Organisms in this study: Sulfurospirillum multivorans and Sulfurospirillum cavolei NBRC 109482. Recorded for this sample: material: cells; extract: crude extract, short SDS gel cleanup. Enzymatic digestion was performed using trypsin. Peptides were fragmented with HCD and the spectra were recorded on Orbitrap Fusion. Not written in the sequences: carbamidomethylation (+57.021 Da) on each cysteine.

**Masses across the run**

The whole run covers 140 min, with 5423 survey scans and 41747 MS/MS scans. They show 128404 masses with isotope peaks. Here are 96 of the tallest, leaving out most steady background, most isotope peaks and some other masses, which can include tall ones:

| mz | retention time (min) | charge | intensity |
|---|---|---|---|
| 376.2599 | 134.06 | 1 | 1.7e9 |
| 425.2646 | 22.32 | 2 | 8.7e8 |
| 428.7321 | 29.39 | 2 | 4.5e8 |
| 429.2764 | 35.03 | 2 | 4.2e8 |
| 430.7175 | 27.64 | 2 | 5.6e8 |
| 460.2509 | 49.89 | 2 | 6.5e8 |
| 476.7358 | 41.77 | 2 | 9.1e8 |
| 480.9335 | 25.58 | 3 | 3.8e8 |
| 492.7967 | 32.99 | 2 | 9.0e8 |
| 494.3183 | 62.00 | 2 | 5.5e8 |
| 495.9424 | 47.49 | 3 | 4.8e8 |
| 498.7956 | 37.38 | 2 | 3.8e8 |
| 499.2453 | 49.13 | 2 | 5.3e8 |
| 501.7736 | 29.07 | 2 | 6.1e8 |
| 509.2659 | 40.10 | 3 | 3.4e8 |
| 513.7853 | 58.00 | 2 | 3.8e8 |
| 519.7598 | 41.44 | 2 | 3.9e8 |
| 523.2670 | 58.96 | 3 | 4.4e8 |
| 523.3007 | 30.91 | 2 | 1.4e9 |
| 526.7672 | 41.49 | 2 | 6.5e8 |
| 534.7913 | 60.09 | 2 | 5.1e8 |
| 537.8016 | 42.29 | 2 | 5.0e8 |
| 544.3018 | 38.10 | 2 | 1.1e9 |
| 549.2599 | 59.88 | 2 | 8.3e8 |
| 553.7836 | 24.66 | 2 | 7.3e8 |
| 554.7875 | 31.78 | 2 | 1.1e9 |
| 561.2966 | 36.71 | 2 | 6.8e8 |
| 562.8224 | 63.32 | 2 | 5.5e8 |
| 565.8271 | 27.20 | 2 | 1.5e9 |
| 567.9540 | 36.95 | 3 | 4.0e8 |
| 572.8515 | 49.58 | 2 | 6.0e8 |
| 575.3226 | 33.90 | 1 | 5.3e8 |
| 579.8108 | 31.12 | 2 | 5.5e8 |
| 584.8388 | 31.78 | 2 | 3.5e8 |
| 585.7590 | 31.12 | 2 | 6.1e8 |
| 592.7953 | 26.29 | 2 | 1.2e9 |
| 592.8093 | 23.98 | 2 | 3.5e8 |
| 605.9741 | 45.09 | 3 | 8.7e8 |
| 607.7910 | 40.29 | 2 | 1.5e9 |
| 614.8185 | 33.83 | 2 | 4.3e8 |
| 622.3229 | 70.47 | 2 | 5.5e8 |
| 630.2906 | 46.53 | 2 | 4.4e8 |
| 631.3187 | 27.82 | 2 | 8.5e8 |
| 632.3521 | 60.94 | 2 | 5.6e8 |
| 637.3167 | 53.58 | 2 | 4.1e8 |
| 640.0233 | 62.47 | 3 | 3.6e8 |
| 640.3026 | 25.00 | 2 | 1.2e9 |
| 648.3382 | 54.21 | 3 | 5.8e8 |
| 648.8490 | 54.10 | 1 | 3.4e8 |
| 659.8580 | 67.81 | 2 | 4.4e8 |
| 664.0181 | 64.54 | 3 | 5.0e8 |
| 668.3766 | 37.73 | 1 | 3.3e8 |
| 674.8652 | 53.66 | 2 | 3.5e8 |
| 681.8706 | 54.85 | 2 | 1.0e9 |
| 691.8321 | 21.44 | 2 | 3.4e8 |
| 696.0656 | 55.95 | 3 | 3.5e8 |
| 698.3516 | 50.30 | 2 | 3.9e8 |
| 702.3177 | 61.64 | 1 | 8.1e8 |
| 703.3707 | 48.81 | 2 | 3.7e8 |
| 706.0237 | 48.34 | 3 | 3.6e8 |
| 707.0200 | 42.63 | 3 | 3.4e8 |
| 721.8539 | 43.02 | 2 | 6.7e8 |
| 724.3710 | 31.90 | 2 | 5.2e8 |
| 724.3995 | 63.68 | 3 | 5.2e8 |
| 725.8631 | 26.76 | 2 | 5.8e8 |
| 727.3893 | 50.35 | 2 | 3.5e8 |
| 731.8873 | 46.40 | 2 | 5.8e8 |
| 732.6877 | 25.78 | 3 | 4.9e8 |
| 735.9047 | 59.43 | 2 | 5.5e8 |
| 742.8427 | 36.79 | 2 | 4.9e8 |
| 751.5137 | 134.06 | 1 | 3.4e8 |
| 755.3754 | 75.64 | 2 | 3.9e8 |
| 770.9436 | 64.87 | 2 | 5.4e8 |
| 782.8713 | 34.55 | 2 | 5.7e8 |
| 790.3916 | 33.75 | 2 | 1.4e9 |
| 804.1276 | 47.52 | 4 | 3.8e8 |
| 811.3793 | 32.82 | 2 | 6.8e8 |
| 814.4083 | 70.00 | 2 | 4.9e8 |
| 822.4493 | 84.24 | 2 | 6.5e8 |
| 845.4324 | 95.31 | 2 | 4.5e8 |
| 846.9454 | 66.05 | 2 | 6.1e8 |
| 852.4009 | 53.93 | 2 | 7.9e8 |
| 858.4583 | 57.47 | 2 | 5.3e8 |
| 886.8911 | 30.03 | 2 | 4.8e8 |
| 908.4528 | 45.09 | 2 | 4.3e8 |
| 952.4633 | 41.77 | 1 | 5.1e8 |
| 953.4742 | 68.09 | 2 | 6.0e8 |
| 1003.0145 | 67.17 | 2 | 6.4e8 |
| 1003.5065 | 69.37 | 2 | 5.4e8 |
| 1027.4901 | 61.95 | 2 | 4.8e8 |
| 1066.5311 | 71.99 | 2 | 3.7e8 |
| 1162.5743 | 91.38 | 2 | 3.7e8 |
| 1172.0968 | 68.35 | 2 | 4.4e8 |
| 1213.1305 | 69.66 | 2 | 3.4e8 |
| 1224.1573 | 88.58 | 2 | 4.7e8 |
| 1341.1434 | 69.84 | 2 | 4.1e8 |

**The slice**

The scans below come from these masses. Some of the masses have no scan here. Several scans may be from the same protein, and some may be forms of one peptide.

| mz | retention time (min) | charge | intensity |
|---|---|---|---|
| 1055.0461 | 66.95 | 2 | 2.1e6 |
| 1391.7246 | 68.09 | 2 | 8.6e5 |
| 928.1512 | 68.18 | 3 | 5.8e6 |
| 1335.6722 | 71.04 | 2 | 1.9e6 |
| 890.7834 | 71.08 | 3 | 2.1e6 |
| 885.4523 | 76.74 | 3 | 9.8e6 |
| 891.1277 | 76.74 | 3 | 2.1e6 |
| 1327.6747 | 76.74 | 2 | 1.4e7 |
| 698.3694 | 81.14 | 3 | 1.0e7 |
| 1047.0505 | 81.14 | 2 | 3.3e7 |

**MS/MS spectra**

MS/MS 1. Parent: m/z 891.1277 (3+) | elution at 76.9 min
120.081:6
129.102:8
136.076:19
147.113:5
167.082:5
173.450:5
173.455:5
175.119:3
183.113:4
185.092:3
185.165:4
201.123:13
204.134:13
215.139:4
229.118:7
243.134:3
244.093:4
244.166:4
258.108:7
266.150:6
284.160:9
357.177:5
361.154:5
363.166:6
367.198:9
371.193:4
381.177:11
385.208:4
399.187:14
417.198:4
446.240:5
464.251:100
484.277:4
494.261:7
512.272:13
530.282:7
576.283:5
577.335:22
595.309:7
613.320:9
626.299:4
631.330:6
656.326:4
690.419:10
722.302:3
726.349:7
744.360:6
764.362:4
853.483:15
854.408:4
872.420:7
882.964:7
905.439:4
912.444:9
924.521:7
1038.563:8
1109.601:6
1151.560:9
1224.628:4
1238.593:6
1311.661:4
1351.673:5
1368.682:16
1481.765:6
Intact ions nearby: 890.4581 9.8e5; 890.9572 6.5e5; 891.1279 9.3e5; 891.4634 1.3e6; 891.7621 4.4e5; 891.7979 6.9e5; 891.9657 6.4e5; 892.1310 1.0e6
Leading candidate: EVSTITMQP(+15.99)SVLGSDANAYLLPYGK picked at isotope +1 (confidence 65%); else EVSTITM(+15.99)QPSVLGSDANAYLLPYGK picked at isotope +1 (confidence 25%)
Protein: D-lactate dehydrogenase (cytochrome) (SMUL_0787, A0AA86DYV9)
Fragment ions for the leading candidate:
y1 147.113
y2 204.134
y3 367.198
y4 464.251
y5 577.335
y6 690.419
y7 853.483
y8 924.521
y9 1038.563
y10 1109.601
y11 1224.628
y12 1311.661
y13 1368.682
y14 1481.765
b2 229.118
b4 417.198
b5 530.282
b6 631.330
y1-H2O 129.102
y4-H2O 446.240
b4-H2O 399.187
b5-H2O 512.272
b6-H2O 613.320
b7-H2O 744.360
b8-H2O 872.420
a2 201.123
int. TI 215.139
int. TMQ 361.154
imm. Y 136.076

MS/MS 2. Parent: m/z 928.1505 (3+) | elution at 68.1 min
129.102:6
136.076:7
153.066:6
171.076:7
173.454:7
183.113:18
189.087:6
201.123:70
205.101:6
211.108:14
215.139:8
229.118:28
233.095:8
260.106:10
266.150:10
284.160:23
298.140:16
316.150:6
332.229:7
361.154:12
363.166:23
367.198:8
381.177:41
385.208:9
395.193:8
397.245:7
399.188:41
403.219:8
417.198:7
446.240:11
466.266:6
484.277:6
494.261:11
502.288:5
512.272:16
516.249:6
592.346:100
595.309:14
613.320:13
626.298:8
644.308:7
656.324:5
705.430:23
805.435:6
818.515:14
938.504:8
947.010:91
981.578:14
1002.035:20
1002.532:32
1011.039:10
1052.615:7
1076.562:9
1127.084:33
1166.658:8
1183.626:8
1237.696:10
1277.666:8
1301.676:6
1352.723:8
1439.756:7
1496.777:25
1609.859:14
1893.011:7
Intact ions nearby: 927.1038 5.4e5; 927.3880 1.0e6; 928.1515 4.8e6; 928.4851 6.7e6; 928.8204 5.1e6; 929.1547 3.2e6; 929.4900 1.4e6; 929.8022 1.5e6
Leading candidate: EVSTITMQPSVLGSDANAYLLPYGKK (confidence 99%)
Protein: D-lactate dehydrogenase (cytochrome) (SMUL_0787, A0AA86DYV9)
Fragment ions:
y3 332.229
y5 592.346
y6 705.430
y7 818.515
y8 981.578
y9 1052.615
y10 1166.658
y11 1237.696
y12 1352.723
y13 1439.756
y14 1496.777
y15 1609.859
y15²⁺ 805.435
y18 1893.011
y18²⁺ 947.010
y19²⁺ 1011.039
y20²⁺ 1076.562
y21²⁺ 1127.084
y22²⁺ 1183.626
y24²⁺ 1277.666
b2 229.118
b3 316.150
b4 417.198
y1-H2O 129.102
y18-NH3²⁺ 938.504
y19-H2O²⁺ 1002.035
y19-NH3²⁺ 1002.532
b2-H2O 211.108
b3-H2O 298.140
b4-H2O 399.188
b5-H2O 512.272
b6-H2O 613.320
a2 201.123
int. ST-H2O 171.076
int. ST 189.087
int. TM-CO 205.101
int. TI 215.139
int. TM 233.095
int. MQ 260.106
int. PSV-H2O 266.150
int. PSV 284.160
int. TMQ 361.154
int. PSVL 397.245
int. STIT 403.219
int. PYGK 446.240
imm. Y 136.076

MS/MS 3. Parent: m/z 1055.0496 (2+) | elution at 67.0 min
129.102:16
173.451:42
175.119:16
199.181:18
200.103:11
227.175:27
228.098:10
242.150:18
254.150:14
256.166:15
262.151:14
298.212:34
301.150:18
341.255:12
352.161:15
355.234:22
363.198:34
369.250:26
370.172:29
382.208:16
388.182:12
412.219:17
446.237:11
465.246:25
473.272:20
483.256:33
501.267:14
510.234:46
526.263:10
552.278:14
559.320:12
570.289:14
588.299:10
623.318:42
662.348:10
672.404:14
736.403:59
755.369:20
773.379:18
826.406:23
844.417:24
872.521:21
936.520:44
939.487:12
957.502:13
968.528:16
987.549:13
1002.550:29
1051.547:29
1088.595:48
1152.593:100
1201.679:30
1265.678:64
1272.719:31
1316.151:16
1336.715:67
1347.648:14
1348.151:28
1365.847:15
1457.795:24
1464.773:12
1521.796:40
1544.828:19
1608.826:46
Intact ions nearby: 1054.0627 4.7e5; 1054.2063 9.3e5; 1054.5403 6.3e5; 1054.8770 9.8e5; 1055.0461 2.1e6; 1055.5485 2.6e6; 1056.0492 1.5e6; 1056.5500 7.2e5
Leading candidate: AAGTSLSGQAITDSILLM(+15.99)TSR (confidence 99%)
Protein: D-lactate dehydrogenase (cytochrome) (SMUL_0787, A0AA86DYV9)
Fragment ions:
y1 175.119
y2 262.151
y3 363.198
y4 510.234
y5 623.318
y6 736.403
y8 936.520
y9 1051.547
y10 1152.593
y11 1265.678
y12 1336.715
y13 1464.773
y14 1521.796
y15 1608.826
b3 200.103
b4 301.150
b5 388.182
b6 501.267
b7 588.299
b9 773.379
b10 844.417
b11 957.502
y4-CH4SO 446.237
y5-CH4SO 559.320
y6-CH4SO 672.404
y8-CH4SO 872.521
y9-CH4SO 987.549
y10-CH4SO 1088.595
y11-CH4SO 1201.679
y12-CH4SO 1272.719
y14-CH4SO 1457.795
y15-CH4SO 1544.828
b5-H2O 370.172
b6-H2O 483.256
b7-H2O 570.289
b9-H2O 755.369
b10-H2O 826.406
b11-H2O 939.487
a6 473.272
int. IL-CO 199.181
int. IL 227.175

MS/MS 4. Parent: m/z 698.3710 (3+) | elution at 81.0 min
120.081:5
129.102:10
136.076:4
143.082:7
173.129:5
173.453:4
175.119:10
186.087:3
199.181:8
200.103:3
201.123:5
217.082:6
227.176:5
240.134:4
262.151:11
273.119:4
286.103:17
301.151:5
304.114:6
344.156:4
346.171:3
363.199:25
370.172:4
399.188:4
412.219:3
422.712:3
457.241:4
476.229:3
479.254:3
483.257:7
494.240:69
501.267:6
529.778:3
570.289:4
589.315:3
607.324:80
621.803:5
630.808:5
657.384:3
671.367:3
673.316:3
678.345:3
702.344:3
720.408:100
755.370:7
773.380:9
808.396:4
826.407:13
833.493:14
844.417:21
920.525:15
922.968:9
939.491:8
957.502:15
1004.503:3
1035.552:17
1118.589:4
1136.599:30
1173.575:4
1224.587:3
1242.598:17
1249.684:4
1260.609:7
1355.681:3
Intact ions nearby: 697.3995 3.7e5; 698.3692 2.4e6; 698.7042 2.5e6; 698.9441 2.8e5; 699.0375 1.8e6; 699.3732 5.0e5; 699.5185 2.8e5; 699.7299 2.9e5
Compared with scan 3, the neutral mass is about 15.99 Da lighter. Recurring here: that scan's b4, b6, b9, b10, b11, y1, y2 and y3. Shifted by that mass: scan 3's y4 to 494.240, y5 to 607.324, y6 to 720.408, y8 to 920.525, y9 to 1035.552.
Leading candidate: AAGTSLSGQAITDSILLMTSR (confidence 99%)
Protein: D-lactate dehydrogenase (cytochrome) (SMUL_0787, A0AA86DYV9)
Fragment ions:
y1 175.119
y2 262.151
y3 363.199
y4 494.240
y5 607.324
y6 720.408
y7 833.493
y8 920.525
y9 1035.552
y10 1136.599
y11 1249.684
b2 143.082
b3 200.103
b4 301.151
b6 501.267
b9 773.380
b10 844.417
b11 957.502
b13 1173.575
b14 1260.609
y3-NH3 346.171
y4-H2O 476.229
y5-H2O 589.315
y10-H2O 1118.589
b5-H2O 370.172
b6-H2O 483.257
b7-H2O 570.289
b9-H2O 755.370
b10-H2O 826.407
b11-H2O 939.491
b14-H2O 1242.598
b15-H2O 1355.681
int. SL-CO 173.129
int. GQ 186.087
int. IL-CO 199.181
int. SL 201.123
int. TD 217.082
int. IL 227.176
int. SGQ 273.119
int. TDS-H2O 286.103
int. TDS 304.114
int. SGQA 344.156

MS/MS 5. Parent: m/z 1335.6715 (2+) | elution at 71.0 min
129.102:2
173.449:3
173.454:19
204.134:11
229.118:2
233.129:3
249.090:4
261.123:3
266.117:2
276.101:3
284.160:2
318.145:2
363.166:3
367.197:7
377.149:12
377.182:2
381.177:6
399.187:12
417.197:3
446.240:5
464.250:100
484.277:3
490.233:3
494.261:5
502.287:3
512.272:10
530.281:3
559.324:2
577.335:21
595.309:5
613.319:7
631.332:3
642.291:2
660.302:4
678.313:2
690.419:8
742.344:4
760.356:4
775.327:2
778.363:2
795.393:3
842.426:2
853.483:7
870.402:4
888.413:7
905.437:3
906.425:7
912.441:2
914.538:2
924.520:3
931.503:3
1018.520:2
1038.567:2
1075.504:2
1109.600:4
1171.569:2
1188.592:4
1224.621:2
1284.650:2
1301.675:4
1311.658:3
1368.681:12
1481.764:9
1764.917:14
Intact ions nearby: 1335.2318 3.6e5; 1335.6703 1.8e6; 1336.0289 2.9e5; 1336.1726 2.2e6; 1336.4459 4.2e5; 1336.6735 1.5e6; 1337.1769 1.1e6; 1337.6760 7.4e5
Leading candidate: EVSTITM(+15.99)QPSVLGSDANAYLLPYGK (confidence 99%)
Protein: D-lactate dehydrogenase (cytochrome) (SMUL_0787, A0AA86DYV9)
Fragment ions:
y2 204.134
y3 367.197
y4 464.250
y5 577.335
y6 690.419
y7 853.483
y8 924.520
y9 1038.567
y10 1109.600
y11 1224.621
y12 1311.658
y13 1368.681
y14 1481.764
y17 1764.917
b2 229.118
b4 417.197
b5 530.281
b6 631.332
b7 778.363
b8 906.425
y1-H2O 129.102
y4-H2O 446.240
b4-H2O 399.187
b5-H2O 512.272
b6-H2O 613.319
b7-H2O 760.356
b8-CH4SO 842.426
b8-H2O 888.413
b11-H2O 1171.569
b12-H2O 1284.650
a5 502.287
int. PY-CO 233.129
int. TM(+15.99) 249.090
int. PY 261.123
int. M(+15.99)Q 276.101
int. PSV 284.160
int. PYG 318.145
int. TM(+15.99)Q 377.149
int. ITM(+15.99)Q 490.233

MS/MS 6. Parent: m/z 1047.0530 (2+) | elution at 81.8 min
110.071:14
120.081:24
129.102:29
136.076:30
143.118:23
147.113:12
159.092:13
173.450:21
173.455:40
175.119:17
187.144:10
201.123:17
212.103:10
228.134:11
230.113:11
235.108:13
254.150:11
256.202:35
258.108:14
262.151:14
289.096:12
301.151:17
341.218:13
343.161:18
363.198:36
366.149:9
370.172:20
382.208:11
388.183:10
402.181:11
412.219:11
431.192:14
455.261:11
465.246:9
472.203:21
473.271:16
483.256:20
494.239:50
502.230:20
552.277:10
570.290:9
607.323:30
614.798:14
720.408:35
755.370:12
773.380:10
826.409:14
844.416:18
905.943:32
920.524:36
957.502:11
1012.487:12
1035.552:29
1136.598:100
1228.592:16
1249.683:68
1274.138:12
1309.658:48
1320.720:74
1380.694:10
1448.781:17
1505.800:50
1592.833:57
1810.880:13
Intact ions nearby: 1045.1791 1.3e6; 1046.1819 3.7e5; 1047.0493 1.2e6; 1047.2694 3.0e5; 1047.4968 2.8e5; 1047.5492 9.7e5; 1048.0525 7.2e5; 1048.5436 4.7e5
The same neutral mass as scan 4, in a different charge state. The peaks in common include scan 4's y3, y4, y5, y6, y8, y9, y10 and y11.
Leading candidate: AAGTSLSGQAITDSILLMTSR (confidence 99%)
Protein: D-lactate dehydrogenase (cytochrome) (SMUL_0787, A0AA86DYV9)
Fragment ions:
y1 175.119
y2 262.151
y3 363.198
y4 494.239
y5 607.323
y6 720.408
y8 920.524
y9 1035.552
y10 1136.598
y11 1249.683
y12 1320.720
y13 1448.781
y14 1505.800
y15 1592.833
b4 301.151
b5 388.183
b9 773.380
b10 844.416
b11 957.502
b5-H2O 370.172
b6-H2O 483.256
b7-H2O 570.290
b9-H2O 755.370
b10-H2O 826.409
int. SL 201.123
int. AGT-H2O 212.103
int. AGT 230.113

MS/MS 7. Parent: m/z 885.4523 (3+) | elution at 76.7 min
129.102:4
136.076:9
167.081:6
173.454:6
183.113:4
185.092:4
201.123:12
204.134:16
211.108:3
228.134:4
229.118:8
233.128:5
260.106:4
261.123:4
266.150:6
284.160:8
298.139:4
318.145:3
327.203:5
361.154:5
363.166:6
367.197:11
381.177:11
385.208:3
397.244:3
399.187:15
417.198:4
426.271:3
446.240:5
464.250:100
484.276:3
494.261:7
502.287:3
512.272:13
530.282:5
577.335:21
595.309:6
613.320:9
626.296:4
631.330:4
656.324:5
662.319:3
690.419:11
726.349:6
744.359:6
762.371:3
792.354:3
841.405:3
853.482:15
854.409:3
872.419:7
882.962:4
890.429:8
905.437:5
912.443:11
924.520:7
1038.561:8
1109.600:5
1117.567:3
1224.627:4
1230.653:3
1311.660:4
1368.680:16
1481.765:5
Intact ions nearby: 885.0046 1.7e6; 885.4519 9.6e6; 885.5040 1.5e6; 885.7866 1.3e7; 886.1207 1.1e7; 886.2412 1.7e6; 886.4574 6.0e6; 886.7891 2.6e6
Compared with scan 5, the neutral mass is about 15.99 Da lighter. The peaks in common include that scan's y7, y8, y9, y10, y11, y12, y13 and y14. Shifted by that mass: scan 5's b7 to 762.371, b8 to 890.429.
Leading candidate: EVSTITMQPSVLGSDANAYLLPYGK (confidence 99%)
Protein: D-lactate dehydrogenase (cytochrome) (SMUL_0787, A0AA86DYV9)
Fragment ions:
y2 204.134
y3 367.197
y4 464.250
y5 577.335
y6 690.419
y7 853.482
y8 924.520
y9 1038.561
y10 1109.600
y11 1224.627
y12 1311.660
y13 1368.680
y14 1481.765
y17²⁺ 882.962
b2 229.118
b4 417.198
b5 530.282
b6 631.330
b7 762.371
b8 890.429
y1-H2O 129.102
y4-H2O 446.240
b2-H2O 211.108
b3-H2O 298.139
b4-H2O 399.187
b5-H2O 512.272
b6-H2O 613.320
b7-H2O 744.359
b8-H2O 872.419
a2 201.123
a5 502.287
int. PS-H2O 167.081
int. PS 185.092
int. PY-CO 233.128
int. MQ 260.106
int. PY 261.123
int. PSV-H2O 266.150
int. PSV 284.160
int. PYG 318.145
int. TMQ 361.154
int. PSVL 397.244
imm. Y 136.076

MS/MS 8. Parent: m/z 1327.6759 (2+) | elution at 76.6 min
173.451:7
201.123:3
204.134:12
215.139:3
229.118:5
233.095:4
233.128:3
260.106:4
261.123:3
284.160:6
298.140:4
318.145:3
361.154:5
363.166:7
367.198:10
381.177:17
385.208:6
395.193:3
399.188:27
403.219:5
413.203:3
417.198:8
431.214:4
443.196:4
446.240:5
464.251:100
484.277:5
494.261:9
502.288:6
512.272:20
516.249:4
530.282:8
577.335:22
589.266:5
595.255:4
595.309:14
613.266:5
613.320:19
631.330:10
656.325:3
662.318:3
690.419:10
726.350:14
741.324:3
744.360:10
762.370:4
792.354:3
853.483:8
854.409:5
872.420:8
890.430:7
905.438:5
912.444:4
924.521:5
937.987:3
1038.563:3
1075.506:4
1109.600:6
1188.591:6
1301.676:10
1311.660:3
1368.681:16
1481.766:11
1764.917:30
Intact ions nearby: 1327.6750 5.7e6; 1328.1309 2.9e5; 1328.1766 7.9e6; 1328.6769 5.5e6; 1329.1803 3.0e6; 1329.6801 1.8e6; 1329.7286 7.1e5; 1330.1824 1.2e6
Same neutral mass as scan 7, in a different charge state and at about the same time. Recurring here: scan 7's y6, y7, y8, y9, y10, y12, y13 and y14.
Leading candidate: EVSTITMQPSVLGSDANAYLLPYGK (confidence 99%)
Protein: D-lactate dehydrogenase (cytochrome) (SMUL_0787, A0AA86DYV9)
Fragment ions:
y2 204.134
y3 367.198
y4 464.251
y5 577.335
y6 690.419
y7 853.483
y8 924.521
y9 1038.563
y10 1109.600
y12 1311.660
y13 1368.681
y14 1481.766
y17 1764.917
b2 229.118
b4 417.198
b5 530.282
b6 631.330
b7 762.370
b8 890.430
y4-H2O 446.240
y18-H2O²⁺ 937.987
b3-H2O 298.140
b4-H2O 399.188
b5-H2O 512.272
b6-H2O 613.320
b7-H2O 744.360
b8-H2O 872.420
a2 201.123
a5 502.288
int. TI 215.139
int. TM 233.095
int. PY-CO 233.128
int. MQ 260.106
int. PY 261.123
int. PSV 284.160
int. PYG 318.145
int. TMQ 361.154
int. STIT 403.219

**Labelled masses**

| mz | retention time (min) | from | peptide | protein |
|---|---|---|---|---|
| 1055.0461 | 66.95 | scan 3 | AAGTSLSGQAITDSILLM(+15.99)TSR | D-lactate dehydrogenase (cytochrome) (A0AA86DYV9) |
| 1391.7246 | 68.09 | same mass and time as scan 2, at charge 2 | EVSTITMQPSVLGSDANAYLLPYGKK | D-lactate dehydrogenase (cytochrome) (A0AA86DYV9) |
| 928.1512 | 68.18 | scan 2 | EVSTITMQPSVLGSDANAYLLPYGKK | D-lactate dehydrogenase (cytochrome) (A0AA86DYV9) |
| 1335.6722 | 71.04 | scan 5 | EVSTITM(+15.99)QPSVLGSDANAYLLPYGK | D-lactate dehydrogenase (cytochrome) (A0AA86DYV9) |
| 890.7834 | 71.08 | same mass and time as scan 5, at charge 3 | EVSTITM(+15.99)QPSVLGSDANAYLLPYGK | D-lactate dehydrogenase (cytochrome) (A0AA86DYV9) |
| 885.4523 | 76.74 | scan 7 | EVSTITMQPSVLGSDANAYLLPYGK | D-lactate dehydrogenase (cytochrome) (A0AA86DYV9) |
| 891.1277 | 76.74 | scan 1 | EVSTITMQP(+15.99)SVLGSDANAYLLPYGK picked at isotope +1 (site uncertain) | D-lactate dehydrogenase (cytochrome) (A0AA86DYV9) |
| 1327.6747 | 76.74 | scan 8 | EVSTITMQPSVLGSDANAYLLPYGK | D-lactate dehydrogenase (cytochrome) (A0AA86DYV9) |
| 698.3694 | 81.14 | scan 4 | AAGTSLSGQAITDSILLMTSR | D-lactate dehydrogenase (cytochrome) (A0AA86DYV9) |
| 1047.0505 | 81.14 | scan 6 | AAGTSLSGQAITDSILLMTSR | D-lactate dehydrogenase (cytochrome) (A0AA86DYV9) |

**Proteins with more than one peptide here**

- Scans 1, 2, 3, 4, 5, 6, 7 and 8: 3 peptides of D-lactate dehydrogenase (cytochrome) (SMUL_0787, A0AA86DYV9). These scans cover residues 74-94 and 104-129 of its 941 residues.